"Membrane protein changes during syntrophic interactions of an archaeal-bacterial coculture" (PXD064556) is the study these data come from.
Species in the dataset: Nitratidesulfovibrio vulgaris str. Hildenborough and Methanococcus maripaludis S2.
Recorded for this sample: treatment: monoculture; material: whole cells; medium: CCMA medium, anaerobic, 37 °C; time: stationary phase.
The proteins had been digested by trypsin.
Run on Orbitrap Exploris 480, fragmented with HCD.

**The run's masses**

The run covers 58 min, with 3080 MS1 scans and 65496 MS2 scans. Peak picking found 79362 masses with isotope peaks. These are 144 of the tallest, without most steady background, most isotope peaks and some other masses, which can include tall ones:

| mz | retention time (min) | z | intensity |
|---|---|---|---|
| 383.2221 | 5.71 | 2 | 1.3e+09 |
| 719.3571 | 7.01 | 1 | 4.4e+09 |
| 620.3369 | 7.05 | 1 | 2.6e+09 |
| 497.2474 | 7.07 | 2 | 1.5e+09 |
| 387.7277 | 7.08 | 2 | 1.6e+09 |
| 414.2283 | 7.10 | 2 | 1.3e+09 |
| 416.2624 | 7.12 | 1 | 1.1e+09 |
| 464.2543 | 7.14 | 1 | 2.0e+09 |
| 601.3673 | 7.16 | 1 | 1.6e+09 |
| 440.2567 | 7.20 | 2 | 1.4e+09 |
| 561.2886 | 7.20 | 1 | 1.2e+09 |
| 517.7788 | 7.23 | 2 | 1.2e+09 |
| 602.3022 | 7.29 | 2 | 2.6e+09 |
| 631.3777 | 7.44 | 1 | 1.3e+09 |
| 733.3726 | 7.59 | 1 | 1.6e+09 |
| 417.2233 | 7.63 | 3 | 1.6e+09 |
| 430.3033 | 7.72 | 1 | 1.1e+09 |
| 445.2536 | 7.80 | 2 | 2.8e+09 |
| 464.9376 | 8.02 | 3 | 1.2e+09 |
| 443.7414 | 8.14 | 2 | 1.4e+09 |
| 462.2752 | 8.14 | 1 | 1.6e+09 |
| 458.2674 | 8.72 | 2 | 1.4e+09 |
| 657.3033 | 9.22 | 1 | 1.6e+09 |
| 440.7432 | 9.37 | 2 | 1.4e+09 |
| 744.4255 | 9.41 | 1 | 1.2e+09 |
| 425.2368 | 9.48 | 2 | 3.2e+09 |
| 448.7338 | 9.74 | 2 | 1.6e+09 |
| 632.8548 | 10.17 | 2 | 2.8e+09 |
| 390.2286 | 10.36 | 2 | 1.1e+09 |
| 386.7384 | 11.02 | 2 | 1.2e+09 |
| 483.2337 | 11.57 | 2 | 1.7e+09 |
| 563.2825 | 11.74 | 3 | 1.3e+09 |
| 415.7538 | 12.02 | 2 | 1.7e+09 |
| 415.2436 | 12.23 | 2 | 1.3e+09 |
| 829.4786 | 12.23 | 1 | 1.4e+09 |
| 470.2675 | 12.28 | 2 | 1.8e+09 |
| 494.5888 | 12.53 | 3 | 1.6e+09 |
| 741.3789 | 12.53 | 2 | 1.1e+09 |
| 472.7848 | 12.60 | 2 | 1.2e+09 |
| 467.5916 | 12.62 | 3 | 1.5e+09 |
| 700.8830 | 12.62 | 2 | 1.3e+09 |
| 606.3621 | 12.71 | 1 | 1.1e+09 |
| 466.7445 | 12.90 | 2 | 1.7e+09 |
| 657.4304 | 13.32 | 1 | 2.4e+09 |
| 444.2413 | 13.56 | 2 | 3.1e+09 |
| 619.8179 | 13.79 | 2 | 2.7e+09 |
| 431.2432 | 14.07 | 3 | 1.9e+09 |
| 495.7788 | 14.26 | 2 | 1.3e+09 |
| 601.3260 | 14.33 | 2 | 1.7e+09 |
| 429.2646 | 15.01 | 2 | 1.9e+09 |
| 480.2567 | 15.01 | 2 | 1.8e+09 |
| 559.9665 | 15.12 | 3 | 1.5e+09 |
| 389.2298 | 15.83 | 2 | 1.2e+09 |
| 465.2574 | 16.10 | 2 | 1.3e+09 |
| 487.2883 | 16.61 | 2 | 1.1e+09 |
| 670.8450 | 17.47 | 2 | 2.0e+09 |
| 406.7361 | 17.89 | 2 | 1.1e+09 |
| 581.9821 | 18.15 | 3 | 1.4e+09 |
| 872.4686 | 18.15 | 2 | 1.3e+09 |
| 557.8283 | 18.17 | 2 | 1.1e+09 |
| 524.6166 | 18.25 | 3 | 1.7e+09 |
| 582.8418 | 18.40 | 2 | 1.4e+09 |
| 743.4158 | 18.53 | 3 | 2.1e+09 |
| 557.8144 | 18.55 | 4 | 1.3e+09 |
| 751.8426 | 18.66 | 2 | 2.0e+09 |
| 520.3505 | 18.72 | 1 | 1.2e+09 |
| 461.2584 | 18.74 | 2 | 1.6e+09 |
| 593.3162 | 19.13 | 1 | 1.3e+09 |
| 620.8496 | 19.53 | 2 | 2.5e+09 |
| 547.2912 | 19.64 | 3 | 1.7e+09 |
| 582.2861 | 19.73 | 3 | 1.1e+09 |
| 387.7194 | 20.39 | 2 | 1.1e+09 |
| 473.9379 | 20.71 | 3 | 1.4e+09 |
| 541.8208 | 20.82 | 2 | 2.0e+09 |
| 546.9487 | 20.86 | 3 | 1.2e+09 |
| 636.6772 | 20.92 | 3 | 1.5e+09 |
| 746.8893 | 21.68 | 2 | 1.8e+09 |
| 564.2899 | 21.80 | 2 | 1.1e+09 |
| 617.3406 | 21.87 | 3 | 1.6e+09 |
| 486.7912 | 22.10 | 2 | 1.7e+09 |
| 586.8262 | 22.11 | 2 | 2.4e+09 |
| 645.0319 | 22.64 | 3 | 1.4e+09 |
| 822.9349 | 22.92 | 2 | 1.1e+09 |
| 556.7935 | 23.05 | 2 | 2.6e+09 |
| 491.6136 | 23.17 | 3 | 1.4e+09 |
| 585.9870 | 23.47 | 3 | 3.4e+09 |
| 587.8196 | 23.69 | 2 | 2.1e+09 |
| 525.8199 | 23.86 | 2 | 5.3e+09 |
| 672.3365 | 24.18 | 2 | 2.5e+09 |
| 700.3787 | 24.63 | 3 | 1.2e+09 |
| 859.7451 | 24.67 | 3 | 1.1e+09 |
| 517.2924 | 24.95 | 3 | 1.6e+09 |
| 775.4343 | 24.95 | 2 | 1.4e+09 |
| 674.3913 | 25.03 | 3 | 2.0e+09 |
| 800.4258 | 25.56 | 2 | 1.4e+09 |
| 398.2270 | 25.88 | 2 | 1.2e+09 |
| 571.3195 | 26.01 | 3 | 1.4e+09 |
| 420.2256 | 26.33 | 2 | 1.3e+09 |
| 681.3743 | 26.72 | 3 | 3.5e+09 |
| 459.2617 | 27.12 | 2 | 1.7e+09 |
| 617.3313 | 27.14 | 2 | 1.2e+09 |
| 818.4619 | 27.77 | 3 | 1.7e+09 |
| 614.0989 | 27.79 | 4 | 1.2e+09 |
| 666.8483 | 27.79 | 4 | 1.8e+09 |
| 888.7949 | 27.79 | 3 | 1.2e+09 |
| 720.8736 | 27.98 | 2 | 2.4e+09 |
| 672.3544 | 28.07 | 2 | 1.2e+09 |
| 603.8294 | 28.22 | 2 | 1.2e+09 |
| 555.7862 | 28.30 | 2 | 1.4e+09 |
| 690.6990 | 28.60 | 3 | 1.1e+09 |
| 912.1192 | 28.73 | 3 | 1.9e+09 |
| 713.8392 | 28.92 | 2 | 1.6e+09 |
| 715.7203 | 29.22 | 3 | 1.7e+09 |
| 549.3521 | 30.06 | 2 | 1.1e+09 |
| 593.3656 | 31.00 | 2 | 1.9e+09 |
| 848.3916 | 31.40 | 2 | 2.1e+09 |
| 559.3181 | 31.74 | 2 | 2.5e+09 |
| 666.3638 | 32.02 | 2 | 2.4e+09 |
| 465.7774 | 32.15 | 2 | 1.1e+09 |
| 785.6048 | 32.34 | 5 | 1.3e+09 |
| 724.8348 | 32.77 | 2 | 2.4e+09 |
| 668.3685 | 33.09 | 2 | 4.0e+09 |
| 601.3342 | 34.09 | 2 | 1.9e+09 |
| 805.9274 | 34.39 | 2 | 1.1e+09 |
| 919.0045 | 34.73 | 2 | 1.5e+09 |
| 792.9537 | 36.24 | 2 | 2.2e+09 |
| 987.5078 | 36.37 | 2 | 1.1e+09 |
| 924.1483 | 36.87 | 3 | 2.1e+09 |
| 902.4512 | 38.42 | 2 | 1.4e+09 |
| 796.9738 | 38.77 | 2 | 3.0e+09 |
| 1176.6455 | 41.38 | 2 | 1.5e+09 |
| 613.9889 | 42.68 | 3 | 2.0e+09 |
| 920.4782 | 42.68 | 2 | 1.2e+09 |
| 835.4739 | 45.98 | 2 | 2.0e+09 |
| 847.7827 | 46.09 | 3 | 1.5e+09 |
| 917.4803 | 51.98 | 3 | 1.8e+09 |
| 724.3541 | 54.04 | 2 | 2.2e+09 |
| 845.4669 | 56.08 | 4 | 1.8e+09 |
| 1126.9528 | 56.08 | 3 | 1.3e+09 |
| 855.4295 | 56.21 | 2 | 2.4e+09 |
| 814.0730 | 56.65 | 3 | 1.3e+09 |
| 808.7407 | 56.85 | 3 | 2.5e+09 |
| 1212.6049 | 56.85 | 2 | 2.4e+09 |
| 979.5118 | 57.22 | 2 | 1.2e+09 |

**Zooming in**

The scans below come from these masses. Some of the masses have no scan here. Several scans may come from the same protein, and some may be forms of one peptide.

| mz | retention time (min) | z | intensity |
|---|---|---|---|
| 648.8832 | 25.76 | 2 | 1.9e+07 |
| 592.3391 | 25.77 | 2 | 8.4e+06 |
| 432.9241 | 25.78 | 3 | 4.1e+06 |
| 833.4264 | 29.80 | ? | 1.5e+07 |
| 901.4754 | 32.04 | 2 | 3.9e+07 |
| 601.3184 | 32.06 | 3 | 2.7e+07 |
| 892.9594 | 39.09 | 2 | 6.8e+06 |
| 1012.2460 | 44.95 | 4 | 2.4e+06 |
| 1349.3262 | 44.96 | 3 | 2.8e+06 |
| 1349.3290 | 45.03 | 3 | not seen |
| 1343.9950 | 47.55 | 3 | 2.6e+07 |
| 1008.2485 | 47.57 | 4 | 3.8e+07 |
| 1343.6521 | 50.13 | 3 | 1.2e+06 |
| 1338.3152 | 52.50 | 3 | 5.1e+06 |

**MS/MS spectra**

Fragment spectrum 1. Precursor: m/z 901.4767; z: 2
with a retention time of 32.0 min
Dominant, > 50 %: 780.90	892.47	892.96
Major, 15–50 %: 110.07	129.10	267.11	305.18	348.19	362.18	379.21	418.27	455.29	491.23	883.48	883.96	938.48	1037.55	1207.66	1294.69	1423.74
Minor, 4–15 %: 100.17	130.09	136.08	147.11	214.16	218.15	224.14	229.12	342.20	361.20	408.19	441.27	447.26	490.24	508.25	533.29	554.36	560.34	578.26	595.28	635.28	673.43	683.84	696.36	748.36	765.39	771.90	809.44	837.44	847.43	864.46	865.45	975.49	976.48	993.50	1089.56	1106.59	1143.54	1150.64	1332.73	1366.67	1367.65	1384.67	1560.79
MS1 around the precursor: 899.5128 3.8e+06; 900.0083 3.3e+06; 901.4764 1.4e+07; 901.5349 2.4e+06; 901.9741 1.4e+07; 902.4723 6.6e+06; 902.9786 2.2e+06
Candidate: QLHESGLVELYDLSAK
Confidence: 0.99
Source protein: A-type ATP synthase subunit I (atpI, Q6LYF2)
Annotation:
| m/z | ion |
|---|---|
| 892.96 | p-NH3 2+ |
| 892.47 | p-H2O 2+ |
| 780.90 | y14 2+ |
| 1294.69 | y12 |
| 1423.74 | y13 |
| 379.21 | b3 |
| 938.48 | y8 |
| 110.07 | imm H |
| 1207.66 | y11 |
| 418.27 | y4 |
| 1037.55 | y9 |
| 305.18 | y3 |
| 362.18 | b3-NH3 |
| 455.29 | internal LVEL |
| 491.23 | b4-NH3 |
| 267.11 | internal HE |
| 129.10 | y1-H2O |
| 533.29 | y5 |
| 696.36 | y6 |
| 342.20 | internal LVE |
| 1560.79 | y14 |
| 809.44 | y7 |
| 218.15 | y2 |
| 147.11 | y1 |
| 976.48 | b9-NH3 |
| 748.36 | b7-NH3 |
| 993.50 | b9 |
| 508.25 | b4 |
| 847.43 | b8-NH3 |
| 361.20 | b3-H2O |
| 765.39 | b7 |
| 214.16 | a2 |
| 864.46 | b8 |
| 224.14 | b2-H2O |
| 1367.65 | b12-NH3 |
| 578.26 | b5-NH3 |
| 1089.56 | b10-NH3 |
| 635.28 | b6-NH3 |
| 837.44 | y15 2+ |
| 771.90 | y14-H2O 2+ |
| 136.08 | imm Y |
| 490.24 | b4-H2O |
| 1106.59 | b10 |
| 1150.64 | y10 |
| 683.84 | b12-H2O 2+ |
| 229.12 | internal VE |
| 1366.67 | b12-H2O |
| 595.28 | b5 |
| 1384.67 | b12 |
| 130.09 | y1-NH3 |
| 975.49 | b9-H2O |

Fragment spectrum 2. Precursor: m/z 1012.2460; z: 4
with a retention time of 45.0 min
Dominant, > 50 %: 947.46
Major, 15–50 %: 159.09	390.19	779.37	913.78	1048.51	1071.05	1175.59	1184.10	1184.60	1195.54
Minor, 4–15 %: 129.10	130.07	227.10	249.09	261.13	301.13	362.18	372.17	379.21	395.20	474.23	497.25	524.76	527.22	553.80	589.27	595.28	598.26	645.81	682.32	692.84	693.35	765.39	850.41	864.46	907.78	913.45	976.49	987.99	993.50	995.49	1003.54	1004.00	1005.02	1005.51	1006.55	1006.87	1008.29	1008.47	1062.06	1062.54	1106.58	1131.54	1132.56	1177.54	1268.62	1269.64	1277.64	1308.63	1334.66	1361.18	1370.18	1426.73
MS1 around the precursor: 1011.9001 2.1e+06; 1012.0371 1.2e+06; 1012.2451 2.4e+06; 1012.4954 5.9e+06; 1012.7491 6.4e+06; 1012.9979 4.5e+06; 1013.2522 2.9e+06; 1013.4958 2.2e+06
Compared with scan 1, the neutral mass is about 2244.02 Da heavier. The peaks in common include scan 1's b3, b5, b7, b8, b9 and b10.
Candidate: QLHESGLVELYDLSAKLEDPEWNALM[Oxidation]TPAPSAEYGR
Confidence: 0.99
Source protein: A-type ATP synthase subunit I (atpI, Q6LYF2)
Annotation:
| m/z | ion |
|---|---|
| 947.46 | y9 |
| 1184.60 | b21 2+ M+1 |
| 779.37 | y7 |
| 159.09 | imm W |
| 1048.51 | y10 |
| 1195.54 | y11 |
| 913.78 | b24 3+ M+1 |
| 1184.10 | b21 2+ |
| 1071.05 | b19 2+ |
| 390.19 | y7 2+ |
| 1175.59 | b21-NH3 2+ |
| 1062.54 | b19-NH3 2+ |
| 474.23 | y9 2+ |
| 993.50 | b9 |
| 864.46 | b8 |
| 1106.58 | b10 |
| 850.41 | y8 |
| 598.26 | internal PEWNA |
| 527.22 | internal PEWN |
| 524.76 | y10 2+ |
| 693.35 | b12 2+ M+1 |
| 249.09 | internal M[Oxidation]T |
| 1177.54 | y11-H2O |
| 395.20 | y3 |
| 913.45 | b24 3+ |
| 692.84 | b12 2+ |
| 1308.63 | y12 |
| 765.39 | b7 |
| 589.27 | y11-H2O 2+ |
| 497.25 | b9 2+ |
| 301.13 | internal WN |
| 1269.64 | b11 |
| 379.21 | b3 |
| 682.32 | y6 |
| 595.28 | b5 |
| 362.18 | internal LM[Oxidation]T |
| 1005.02 | b18-NH3 2+ |
| 976.49 | b9-NH3 |
| 372.17 | internal WNA |
| 227.10 | internal PE |
| 553.80 | b10 2+ |
| 261.13 | internal LM[Oxidation] |
| 645.81 | y12-H2O 2+ |
| 1268.62 | b22-NH3 2+ |

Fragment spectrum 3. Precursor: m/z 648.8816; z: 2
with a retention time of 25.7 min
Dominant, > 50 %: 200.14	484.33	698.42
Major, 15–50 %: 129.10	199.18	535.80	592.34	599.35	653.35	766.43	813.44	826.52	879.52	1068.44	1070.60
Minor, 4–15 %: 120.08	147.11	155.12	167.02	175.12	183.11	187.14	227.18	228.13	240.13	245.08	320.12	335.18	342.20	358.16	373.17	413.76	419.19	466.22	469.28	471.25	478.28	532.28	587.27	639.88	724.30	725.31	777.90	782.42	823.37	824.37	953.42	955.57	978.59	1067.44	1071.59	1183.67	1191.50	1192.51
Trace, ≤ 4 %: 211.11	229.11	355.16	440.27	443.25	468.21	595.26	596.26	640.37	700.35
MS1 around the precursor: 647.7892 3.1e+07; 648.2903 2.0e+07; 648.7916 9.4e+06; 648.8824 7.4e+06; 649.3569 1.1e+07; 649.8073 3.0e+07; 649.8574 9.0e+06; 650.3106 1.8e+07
Candidate: ILDEKVDPVIR
Confidence: 0.99
Source protein: A-type ATP synthase subunit I (atpI, Q6LYF2)
Annotation:
| m/z | ion |
|---|---|
| 484.33 | y4 |
| 592.34 | y10 2+ |
| 535.80 | y9 2+ |
| 199.18 | a2 |
| 826.52 | y7 |
| 813.44 | b7 |
| 955.57 | y8 |
| 478.28 | y8 2+ |
| 342.20 | b3 |
| 227.18 | b2 |
| 175.12 | y1 |
| 469.28 | y8-H2O 2+ |
| 245.08 | internal DE |
| 413.76 | y7 2+ |
| 358.16 | internal LDE |
| 471.25 | b4 |
| 373.17 | internal DEK |
| 1183.67 | y10 |
| 443.25 | a4 |
| 640.37 | p-NH3 2+ |

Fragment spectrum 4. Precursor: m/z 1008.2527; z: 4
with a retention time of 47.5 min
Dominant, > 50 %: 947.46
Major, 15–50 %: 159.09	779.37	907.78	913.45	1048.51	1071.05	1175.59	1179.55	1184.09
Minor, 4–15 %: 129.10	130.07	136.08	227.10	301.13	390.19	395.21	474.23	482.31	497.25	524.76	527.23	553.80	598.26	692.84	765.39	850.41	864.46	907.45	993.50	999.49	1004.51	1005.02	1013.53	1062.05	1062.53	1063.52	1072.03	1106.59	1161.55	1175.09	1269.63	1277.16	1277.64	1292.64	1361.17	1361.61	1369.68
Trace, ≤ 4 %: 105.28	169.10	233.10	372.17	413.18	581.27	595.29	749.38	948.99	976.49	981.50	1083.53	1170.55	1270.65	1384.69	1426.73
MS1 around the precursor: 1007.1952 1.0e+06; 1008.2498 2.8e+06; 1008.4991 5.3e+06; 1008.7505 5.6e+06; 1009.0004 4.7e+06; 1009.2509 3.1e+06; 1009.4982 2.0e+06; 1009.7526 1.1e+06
Against scan 2, the neutral mass is about 15.97 Da lighter. The peaks in common include that scan's y3, y7, y7 2+, y8, y9, y9 2+, y10 and y10 2+. Shifted by that mass: that scan's y11 to 1179.55, y12 to 1292.64.
Candidate: QLHESGLVELYDLSAKLEDPEWNALMTPAPSAEYGR
Confidence: 0.98
Source protein: A-type ATP synthase subunit I (atpI, Q6LYF2)
Annotation:
| m/z | ion |
|---|---|
| 947.46 | y9 |
| 1048.51 | y10 |
| 1184.09 | b21 2+ |
| 1179.55 | y11 |
| 159.09 | imm W |
| 779.37 | y7 |
| 1071.05 | b19 2+ |
| 913.45 | b24 3+ |
| 1175.59 | b21-NH3 2+ |
| 1013.53 | b18 2+ |
| 1062.53 | b19-NH3 2+ |
| 390.19 | y7 2+ |
| 474.23 | y9 2+ |
| 1292.64 | y12 |
| 1175.09 | b21-H2O 2+ |
| 993.50 | b9 |
| 524.76 | y10 2+ |
| 598.26 | internal PEWNA |
| 1369.68 | b24 2+ |
| 1062.05 | b19-H2O 2+ |
| 692.84 | b12 2+ |
| 1106.59 | b10 |
| 527.23 | internal PEWN |
| 864.46 | b8 |
| 850.41 | y8 |
| 497.25 | b9 2+ |
| 301.13 | internal WN |
| 1361.17 | b24-NH3 2+ |
| 553.80 | b10 2+ |
| 227.10 | internal PE |
| 1005.02 | b18-NH3 2+ |
| 765.39 | b7 |
| 136.08 | imm Y |
| 395.21 | y3 |
| 372.17 | internal WNA |
| 749.38 | b13 2+ |
| 169.10 | internal PA |
| 413.18 | internal PEW |
| 595.29 | b5 |
| 233.10 | internal MT |

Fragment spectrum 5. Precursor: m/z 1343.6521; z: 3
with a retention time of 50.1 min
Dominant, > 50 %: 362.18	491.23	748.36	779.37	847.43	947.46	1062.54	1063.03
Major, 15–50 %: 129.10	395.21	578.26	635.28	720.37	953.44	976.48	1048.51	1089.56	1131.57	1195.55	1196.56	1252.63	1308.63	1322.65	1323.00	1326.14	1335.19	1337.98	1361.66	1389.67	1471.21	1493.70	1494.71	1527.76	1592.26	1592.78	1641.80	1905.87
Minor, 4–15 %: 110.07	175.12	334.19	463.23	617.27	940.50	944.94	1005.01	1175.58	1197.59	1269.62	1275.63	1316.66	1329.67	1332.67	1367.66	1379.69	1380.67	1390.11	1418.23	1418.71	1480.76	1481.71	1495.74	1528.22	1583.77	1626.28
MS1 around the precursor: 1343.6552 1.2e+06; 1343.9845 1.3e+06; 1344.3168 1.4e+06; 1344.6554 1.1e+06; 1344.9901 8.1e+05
Against scan 2, the neutral mass is about 17.02 Da lighter. Shared peaks include scan 2's y3, y7, y9, y10, y11 and y12. Shifted by that mass: that scan's b3 to 362.18, b5 to 578.26, b7 to 748.36, b8 to 847.43, b9 to 976.48.
Candidate: [Gln->pyro-Glu]-QLHESGLVELYDLSAKLEDPEWNALM[Oxidation]TPAPSAEYGR
Confidence: 0.99
Source protein: A-type ATP synthase subunit I (atpI, Q6LYF2)
Annotation:
| m/z | ion |
|---|---|
| 947.46 | y9 |
| 847.43 | b8 |
| 362.18 | b3 |
| 748.36 | b7 |
| 779.37 | y7 |
| 491.23 | b4 |
| 1062.54 | b19 2+ |
| 1048.51 | y10 |
| 976.48 | b9 |
| 1089.56 | b10 |
| 635.28 | b6 |
| 1196.56 | y11 M+1 |
| 1195.55 | y11 |
| 578.26 | b5 |
| 1337.98 | p-NH3 3+ |
| 953.44 | y17 2+ |
| 1322.65 | y24-H2O 2+ |
| 1252.63 | b11 |
| 1905.87 | y17 |
| 1494.71 | y14 M+1 |
| 720.37 | a7 |
| 1361.66 | y13-H2O |
| 395.21 | y3 |
| 1308.63 | y12 |
| 1493.70 | y14 |
| 1480.76 | b13 |
| 1367.66 | b12 |
| 463.23 | a4 |
| 617.27 | b6-H2O |
| 334.19 | a3 |
| 1005.01 | b18 2+ |
| 110.07 | imm H |
| 1380.67 | y25-NH3 2+ |
| 175.12 | y1 |
| 944.94 | y17-NH3 2+ |
| 940.50 | b17 2+ |
| 1175.58 | b21 2+ |

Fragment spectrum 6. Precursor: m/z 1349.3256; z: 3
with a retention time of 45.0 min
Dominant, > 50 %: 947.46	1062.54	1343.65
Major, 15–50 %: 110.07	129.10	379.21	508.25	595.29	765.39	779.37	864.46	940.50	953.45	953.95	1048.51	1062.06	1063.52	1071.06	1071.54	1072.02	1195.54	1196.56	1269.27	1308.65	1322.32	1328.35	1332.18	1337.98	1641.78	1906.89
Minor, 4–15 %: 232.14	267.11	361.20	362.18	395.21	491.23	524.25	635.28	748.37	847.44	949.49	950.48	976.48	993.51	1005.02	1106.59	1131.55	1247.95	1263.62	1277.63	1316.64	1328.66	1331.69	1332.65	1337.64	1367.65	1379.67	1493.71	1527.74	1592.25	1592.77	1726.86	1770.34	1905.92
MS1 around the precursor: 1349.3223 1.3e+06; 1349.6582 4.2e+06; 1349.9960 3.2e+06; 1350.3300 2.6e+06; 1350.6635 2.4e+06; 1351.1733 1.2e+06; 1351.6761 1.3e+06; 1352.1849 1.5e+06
The same neutral mass as scan 2, in a different charge state and at about the same time. Recurring here: scan 2's b9, b10, b19 2+, y3, y7, y9, y10 and y11.
Candidate: QLHESGLVELYDLSAKLEDPEWNALM[Oxidation]TPAPSAEYGR
Confidence: 0.99
Source protein: A-type ATP synthase subunit I (atpI, Q6LYF2)
Annotation:
| m/z | ion |
|---|---|
| 1343.65 | p-NH3 3+ |
| 947.46 | y9 |
| 1062.54 | b19-NH3 2+ |
| 779.37 | y7 |
| 1048.51 | y10 |
| 379.21 | b3 |
| 953.95 | y17 2+ M+1 |
| 1071.06 | b19 2+ |
| 953.45 | y17 2+ |
| 1195.54 | y11 |
| 864.46 | b8 |
| 765.39 | b7 |
| 508.25 | b4 |
| 110.07 | imm H |
| 595.29 | b5 |
| 940.50 | b17-NH3 2+ |
| 1379.67 | y13 |
| 491.23 | b4-NH3 |
| 847.44 | b8-NH3 |
| 748.37 | b7-NH3 |
| 993.51 | b9 |
| 395.21 | y3 |
| 1106.59 | b10 |
| 362.18 | b3-NH3 |
| 524.25 | y4 |
| 1005.02 | b18-NH3 2+ |
| 361.20 | b3-H2O |
| 976.48 | b9-NH3 |
| 635.28 | b6-NH3 |
| 1131.55 | y11-CH4SO |
| 1367.65 | b12-NH3 |
| 267.11 | internal HE |
| 1493.71 | y14 |
| 232.14 | y2 |

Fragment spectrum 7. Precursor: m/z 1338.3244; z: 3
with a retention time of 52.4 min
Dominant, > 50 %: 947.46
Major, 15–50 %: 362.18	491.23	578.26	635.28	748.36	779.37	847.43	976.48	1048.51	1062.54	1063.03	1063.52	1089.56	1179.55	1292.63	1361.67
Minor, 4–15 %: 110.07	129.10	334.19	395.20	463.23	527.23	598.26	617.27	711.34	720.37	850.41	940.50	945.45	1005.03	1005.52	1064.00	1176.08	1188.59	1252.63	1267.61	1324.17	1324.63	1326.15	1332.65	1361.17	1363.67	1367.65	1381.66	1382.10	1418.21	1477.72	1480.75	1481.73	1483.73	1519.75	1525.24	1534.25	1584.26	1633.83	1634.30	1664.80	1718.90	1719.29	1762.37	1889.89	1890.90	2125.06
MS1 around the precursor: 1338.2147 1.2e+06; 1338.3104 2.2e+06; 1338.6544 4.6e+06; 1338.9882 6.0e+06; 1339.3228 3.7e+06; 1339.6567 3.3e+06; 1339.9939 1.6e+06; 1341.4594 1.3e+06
Relative to scan 5, this peptide measures about 15.98 Da lighter. Shared peaks include scan 5's b12, b17 2+, b18 2+, b19 2+, y3, y7, y9 and y10. Moved by the same mass, divided by the ion's charge: that scan's y11 to 1179.55, y12 to 1292.63, y14 to 1477.72, y17 to 1889.89, y17 2+ to 945.45.
Candidate: [Gln->pyro-Glu]-QLHESGLVELYDLSAKLEDPEWNALMTPAPSAEYGR
Confidence: 0.99
Source protein: A-type ATP synthase subunit I (atpI, Q6LYF2)
Annotation:
| m/z | ion |
|---|---|
| 947.46 | y9 |
| 1048.51 | y10 |
| 748.36 | b7 |
| 1179.55 | y11 |
| 847.43 | b8 |
| 491.23 | b4 |
| 779.37 | y7 |
| 362.18 | b3 |
| 976.48 | b9 |
| 1062.54 | b19 2+ |
| 635.28 | b6 |
| 1089.56 | b10 |
| 578.26 | b5 |
| 1292.63 | y12 |
| 1361.67 | b24 2+ M+1 |
| 1890.90 | y17 M+1 |
| 720.37 | a7 |
| 1367.65 | b12 |
| 1252.63 | b11 |
| 1477.72 | y14 |
| 1363.67 | y13 |
| 1332.65 | p-NH3 3+ |
| 945.45 | y17 2+ |
| 1889.89 | y17 |
| 395.20 | y3 |
| 617.27 | b6-H2O |
| 598.26 | internal PEWNA |
| 1361.17 | b24 2+ |
| 940.50 | b17 2+ |
| 110.07 | imm H |
| 463.23 | a4 |
| 850.41 | y8 |
| 527.23 | internal PEWN |
| 1525.24 | b27-NH3 2+ |
| 334.19 | a3 |
| 1005.03 | b18 2+ |
| 711.34 | internal PEWNAL |

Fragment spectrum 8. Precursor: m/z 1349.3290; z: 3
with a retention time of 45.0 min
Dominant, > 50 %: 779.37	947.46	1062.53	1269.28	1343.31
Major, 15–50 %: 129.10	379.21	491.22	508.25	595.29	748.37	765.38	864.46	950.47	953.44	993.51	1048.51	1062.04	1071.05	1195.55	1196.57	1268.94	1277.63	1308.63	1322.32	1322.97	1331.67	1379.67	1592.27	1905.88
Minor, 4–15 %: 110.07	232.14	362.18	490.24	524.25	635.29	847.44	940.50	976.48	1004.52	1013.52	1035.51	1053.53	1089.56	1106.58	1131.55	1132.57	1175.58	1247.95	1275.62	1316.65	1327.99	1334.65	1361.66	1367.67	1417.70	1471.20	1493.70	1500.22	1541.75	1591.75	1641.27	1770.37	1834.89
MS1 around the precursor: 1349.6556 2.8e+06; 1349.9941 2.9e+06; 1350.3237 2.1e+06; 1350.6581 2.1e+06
The same precursor as scan 6 and at about the same time. Recurring here: scan 6's y4, y7, y9, y10, y11, y13, y14 and y17 2+.
Candidate: QLHESGLVELYDLSAKLEDPEWNALM[Oxidation]TPAPSAEYGR
Confidence: 0.99
Source protein: A-type ATP synthase subunit I (atpI, Q6LYF2)
Annotation:
| m/z | ion |
|---|---|
| 947.46 | y9 |
| 1062.53 | b19-NH3 2+ |
| 1343.31 | p-H2O 3+ |
| 1269.28 | y34 3+ M+1 |
| 779.37 | y7 |
| 1071.05 | b19 2+ |
| 1062.04 | b19-H2O 2+ |
| 953.44 | y17 2+ |
| 1048.51 | y10 |
| 379.21 | b3 |
| 1195.55 | y11 |
| 1905.88 | y17 |
| 864.46 | b8 |
| 1308.63 | y12 |
| 765.38 | b7 |
| 1268.94 | y34 3+ |
| 1331.67 | y24 2+ |
| 508.25 | b4 |
| 993.51 | b9 |
| 491.22 | b4-NH3 |
| 1379.67 | y13 |
| 595.29 | b5 |
| 748.37 | b7-NH3 |
| 1131.55 | y11-CH4SO |
| 362.18 | b3-NH3 |
| 1493.70 | y14 |
| 847.44 | b8-NH3 |
| 524.25 | y4 |
| 1004.52 | b18-H2O 2+ |
| 110.07 | imm H |
| 940.50 | b17-NH3 2+ |
| 1591.75 | y28 2+ |
| 1106.58 | b10 |
| 635.29 | b6-NH3 |
| 1175.58 | b21-NH3 2+ |
| 1013.52 | b18 2+ |
| 1641.27 | y29 2+ |
| 1541.75 | b27-NH3 2+ |
| 1367.67 | b12-NH3 |
| 1327.99 | p-CH4SO 3+ |
| 976.48 | b9-NH3 |
| 232.14 | y2 |
| 1361.66 | y13-H2O |
| 1089.56 | b10-NH3 |
| 490.24 | b4-H2O |
| 1417.70 | b25-NH3 2+ |

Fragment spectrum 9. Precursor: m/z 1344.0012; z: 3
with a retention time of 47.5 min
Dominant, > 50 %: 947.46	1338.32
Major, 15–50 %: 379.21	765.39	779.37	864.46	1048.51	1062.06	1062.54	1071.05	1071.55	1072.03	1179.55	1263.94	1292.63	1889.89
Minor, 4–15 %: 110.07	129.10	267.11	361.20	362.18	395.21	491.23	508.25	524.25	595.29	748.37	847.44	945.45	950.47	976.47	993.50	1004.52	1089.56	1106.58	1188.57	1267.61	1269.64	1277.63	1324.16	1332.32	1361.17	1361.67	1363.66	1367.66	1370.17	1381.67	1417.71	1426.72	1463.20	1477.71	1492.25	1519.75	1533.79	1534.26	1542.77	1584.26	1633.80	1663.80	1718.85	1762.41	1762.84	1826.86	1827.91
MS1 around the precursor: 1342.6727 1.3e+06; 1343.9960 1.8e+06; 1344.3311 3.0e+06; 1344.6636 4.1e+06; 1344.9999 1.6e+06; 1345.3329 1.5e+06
The same neutral mass as scan 4, in a different charge state and at about the same time. The peaks in common include that scan's b10, b19 2+, y3, y7, y9, y10, y11 and y12.
Candidate: QLHESGLVELYDLSAKLEDPEWNALMTPAPSAEYGR
Confidence: 0.99
Source protein: A-type ATP synthase subunit I (atpI, Q6LYF2)
Annotation:
| m/z | ion |
|---|---|
| 947.46 | y9 |
| 1338.32 | p-NH3 3+ |
| 1048.51 | y10 |
| 1062.54 | b19-NH3 2+ |
| 1179.55 | y11 |
| 779.37 | y7 |
| 1071.55 | b19 2+ M+1 |
| 379.21 | b3 |
| 1292.63 | y12 |
| 1889.89 | y17 |
| 1071.05 | b19 2+ |
| 864.46 | b8 |
| 765.39 | b7 |
| 945.45 | y17 2+ |
| 1361.67 | b24-NH3 2+ M+1 |
| 491.23 | b4-NH3 |
| 508.25 | b4 |
| 1477.71 | y14 |
| 1363.66 | y13 |
| 595.29 | b5 |
| 993.50 | b9 |
| 110.07 | imm H |
| 847.44 | b8-NH3 |
| 748.37 | b7-NH3 |
| 395.21 | y3 |
| 976.47 | b9-NH3 |
| 1417.71 | b25-NH3 2+ |
| 524.25 | y4 |
| 1106.58 | b10 |
| 362.18 | b3-NH3 |
| 1367.66 | b12-NH3 |
| 1269.64 | b11 |
| 361.20 | b3-H2O |
| 1089.56 | b10-NH3 |
| 1004.52 | b18-H2O 2+ |
| 267.11 | internal HE |
| 1361.17 | b24-NH3 2+ |
| 1663.80 | y15 |

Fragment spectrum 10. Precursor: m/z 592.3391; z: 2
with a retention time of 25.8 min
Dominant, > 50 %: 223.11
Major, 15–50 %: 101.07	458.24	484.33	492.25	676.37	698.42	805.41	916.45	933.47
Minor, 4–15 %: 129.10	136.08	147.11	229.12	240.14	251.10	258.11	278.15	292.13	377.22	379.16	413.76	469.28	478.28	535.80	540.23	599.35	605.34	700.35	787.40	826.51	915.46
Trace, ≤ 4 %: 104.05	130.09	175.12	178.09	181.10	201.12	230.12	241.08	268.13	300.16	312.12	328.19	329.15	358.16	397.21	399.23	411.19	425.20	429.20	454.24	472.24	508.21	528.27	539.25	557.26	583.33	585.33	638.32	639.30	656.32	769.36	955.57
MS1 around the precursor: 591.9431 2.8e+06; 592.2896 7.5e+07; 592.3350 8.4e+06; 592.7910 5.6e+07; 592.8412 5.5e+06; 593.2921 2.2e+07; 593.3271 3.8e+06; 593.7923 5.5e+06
Against scan 3, the neutral mass is about 113.09 Da lighter. Recurring here: scan 3's y1, y4, y7, y7 2+, y8, y8 2+ and y9 2+. Shifted by that mass: scan 3's b3 to 229.12 (b2 here), b4 to 358.16 (b3 here), b7 to 700.35 (b6 here).
Candidate: LDEKVDPVIR
Confidence: 0.99
Source protein: A-type ATP synthase subunit I (atpI, Q6LYF2)
Annotation:
| m/z | ion |
|---|---|
| 484.33 | y4 |
| 698.42 | y6 |
| 599.35 | y5 |
| 535.80 | y9 2+ |
| 478.28 | y8 2+ |
| 469.28 | y8-H2O 2+ |
| 700.35 | b6 |
| 229.12 | b2 |
| 826.51 | y7 |
| 413.76 | y7 2+ |
| 585.33 | b5 |
| 175.12 | y1 |
| 955.57 | y8 |
| 472.24 | internal DEKV |
| 358.16 | b3 |
| 201.12 | a2 |
| 583.33 | p-H2O 2+ |

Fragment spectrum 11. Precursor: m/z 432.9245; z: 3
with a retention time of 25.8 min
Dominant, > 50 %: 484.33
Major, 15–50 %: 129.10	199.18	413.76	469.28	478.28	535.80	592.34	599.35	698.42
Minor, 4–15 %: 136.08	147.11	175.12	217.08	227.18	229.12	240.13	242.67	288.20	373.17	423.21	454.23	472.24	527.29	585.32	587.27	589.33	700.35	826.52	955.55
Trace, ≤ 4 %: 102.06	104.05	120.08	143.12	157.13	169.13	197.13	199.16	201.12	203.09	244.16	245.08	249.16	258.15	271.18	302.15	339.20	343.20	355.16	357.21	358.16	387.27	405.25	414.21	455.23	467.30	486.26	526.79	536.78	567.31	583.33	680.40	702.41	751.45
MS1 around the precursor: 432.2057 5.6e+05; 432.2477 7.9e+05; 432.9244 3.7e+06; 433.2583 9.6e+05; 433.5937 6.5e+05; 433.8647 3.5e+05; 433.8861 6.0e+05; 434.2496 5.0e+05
Same neutral mass as scan 3, at another charge and at about the same time. Recurring here: that scan's b2, y1, y4, y7, y7 2+, y8 2+, y9 2+ and y10 2+.
Candidate: ILDEKVDPVIR
Confidence: 0.99
Source protein: A-type ATP synthase subunit I (atpI, Q6LYF2)
Annotation:
| m/z | ion |
|---|---|
| 484.33 | y4 |
| 592.34 | y10 2+ |
| 535.80 | y9 2+ |
| 599.35 | y5 |
| 199.18 | a2 |
| 413.76 | y7 2+ |
| 478.28 | y8 2+ |
| 469.28 | y8-H2O 2+ |
| 240.13 | internal EK-H2O |
| 826.52 | y7 |
| 472.24 | internal DEKV |
| 175.12 | y1 |
| 229.12 | internal LD |
| 227.18 | b2 |
| 217.08 | internal DE-CO |
| 373.17 | internal DEK |
| 242.67 | y4 2+ |
| 288.20 | y2 |
| 527.29 | y9-NH3 2+ |
| 258.15 | internal EK |
| 343.20 | internal KVD |
| 201.12 | internal LD-CO |
| 467.30 | y4-NH3 |
| 405.25 | y7-NH3 2+ |
| 245.08 | internal DE |
| 357.21 | internal EKV |
| 355.16 | internal DEK-H2O |
| 526.79 | y9-H2O 2+ |
| 583.33 | y10-H2O 2+ |
| 387.27 | y3 |
| 486.26 | internal LDEK |
| 358.16 | internal LDE |
| 271.18 | y2-NH3 |
| 102.06 | imm E |
| 680.40 | b6-H2O |
| 169.13 | internal PV-CO |
| 197.13 | internal PV |
| 339.20 | internal EKV-H2O |

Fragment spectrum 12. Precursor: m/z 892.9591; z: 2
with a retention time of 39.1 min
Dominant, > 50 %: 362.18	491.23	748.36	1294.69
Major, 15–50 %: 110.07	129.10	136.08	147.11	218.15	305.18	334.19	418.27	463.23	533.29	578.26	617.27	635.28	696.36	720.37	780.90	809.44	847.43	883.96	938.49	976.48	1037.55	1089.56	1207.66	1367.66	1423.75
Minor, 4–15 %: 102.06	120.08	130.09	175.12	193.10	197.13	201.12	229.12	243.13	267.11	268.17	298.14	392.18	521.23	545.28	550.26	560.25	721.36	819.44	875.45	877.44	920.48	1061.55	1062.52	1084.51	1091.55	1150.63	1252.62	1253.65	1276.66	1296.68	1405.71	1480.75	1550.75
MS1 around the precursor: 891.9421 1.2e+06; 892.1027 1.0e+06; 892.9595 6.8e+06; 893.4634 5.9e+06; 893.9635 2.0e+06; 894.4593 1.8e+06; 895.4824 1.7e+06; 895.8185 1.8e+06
Compared with scan 1, the neutral mass is about 17.04 Da lighter. Recurring here: that scan's y7, y8, y9, y10, y11, y12, y13 and y14 2+. Shifted by that mass: scan 1's b3 to 362.18, b4 to 491.23, b5 to 578.26, b7 to 748.36, b8 to 847.43.
Candidate: [Gln->pyro-Glu]-QLHESGLVELYDLSAK
Confidence: 0.99
Source protein: A-type ATP synthase subunit I (atpI, Q6LYF2)
Annotation:
| m/z | ion |
|---|---|
| 362.18 | b3 |
| 491.23 | b4 |
| 1294.69 | y12 |
| 748.36 | b7 |
| 938.49 | y8 |
| 110.07 | imm H |
| 976.48 | b9 |
| 635.28 | b6 |
| 1037.55 | y9 |
| 129.10 | y1-H2O |
| 578.26 | b5 |
| 1207.66 | y11 |
| 418.27 | y4 |
| 305.18 | y3 |
| 847.43 | b8 |
| 883.96 | p-H2O 2+ |
| 696.36 | y6 |
| 1423.75 | y13 |
| 334.19 | a3 |
| 780.90 | y14 2+ |
| 533.29 | y5 |
| 1089.56 | b10 |
| 1367.66 | b12 |
| 720.37 | a7 |
| 136.08 | imm Y |
| 147.11 | y1 |
| 463.23 | a4 |
| 809.44 | y7 |
| 218.15 | y2 |
| 617.27 | b6-H2O |
| 1150.63 | y10 |
| 267.11 | internal HE |
| 130.09 | y1-NH3 |
| 1252.62 | b11 |
| 819.44 | a8 |
| 201.12 | y2-NH3 |
| 545.28 | b10 2+ |
| 392.18 | internal LYD |
| 560.25 | b5-H2O |
| 550.26 | a5 |
| 102.06 | imm E |
| 920.48 | y8-H2O |
| 1550.75 | b14-NH3 |
| 229.12 | internal VE |
| 521.23 | internal ELYD |
| 243.13 | internal EL |
| 1405.71 | y13-H2O |
| 197.13 | a2 |

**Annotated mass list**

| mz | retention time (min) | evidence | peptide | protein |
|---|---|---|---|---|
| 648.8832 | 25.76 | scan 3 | ILDEKVDPVIR | atpI |
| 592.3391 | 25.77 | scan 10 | LDEKVDPVIR | atpI |
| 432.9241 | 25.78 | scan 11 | ILDEKVDPVIR | atpI |
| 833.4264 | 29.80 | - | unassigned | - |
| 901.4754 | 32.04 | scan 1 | QLHESGLVELYDLSAK | atpI |
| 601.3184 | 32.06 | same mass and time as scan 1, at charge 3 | QLHESGLVELYDLSAK | atpI |
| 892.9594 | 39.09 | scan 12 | [Gln->pyro-Glu]-QLHESGLVELYDLSAK | atpI |
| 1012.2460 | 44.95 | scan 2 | QLHESGLVELYDLSAKLEDPEWNALM[Oxidation]TPAPSAEYGR | atpI |
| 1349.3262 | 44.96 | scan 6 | QLHESGLVELYDLSAKLEDPEWNALM[Oxidation]TPAPSAEYGR | atpI |
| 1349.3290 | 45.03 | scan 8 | QLHESGLVELYDLSAKLEDPEWNALM[Oxidation]TPAPSAEYGR | atpI |
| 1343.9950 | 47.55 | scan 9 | QLHESGLVELYDLSAKLEDPEWNALMTPAPSAEYGR | atpI |
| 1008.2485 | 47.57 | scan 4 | QLHESGLVELYDLSAKLEDPEWNALMTPAPSAEYGR | atpI |
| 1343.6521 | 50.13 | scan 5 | [Gln->pyro-Glu]-QLHESGLVELYDLSAKLEDPEWNALM[Oxidation]TPAPSAEYGR | atpI |
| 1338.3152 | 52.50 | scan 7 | [Gln->pyro-Glu]-QLHESGLVELYDLSAKLEDPEWNALMTPAPSAEYGR | atpI |

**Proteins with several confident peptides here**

- Scans 1, 2, 3, 4, 5, 6, 7, 8, 9, 10, 11 and 12: 4 peptides of A-type ATP synthase subunit I (atpI, Q6LYF2). These scans cover residues 13-59 of its 686 residues.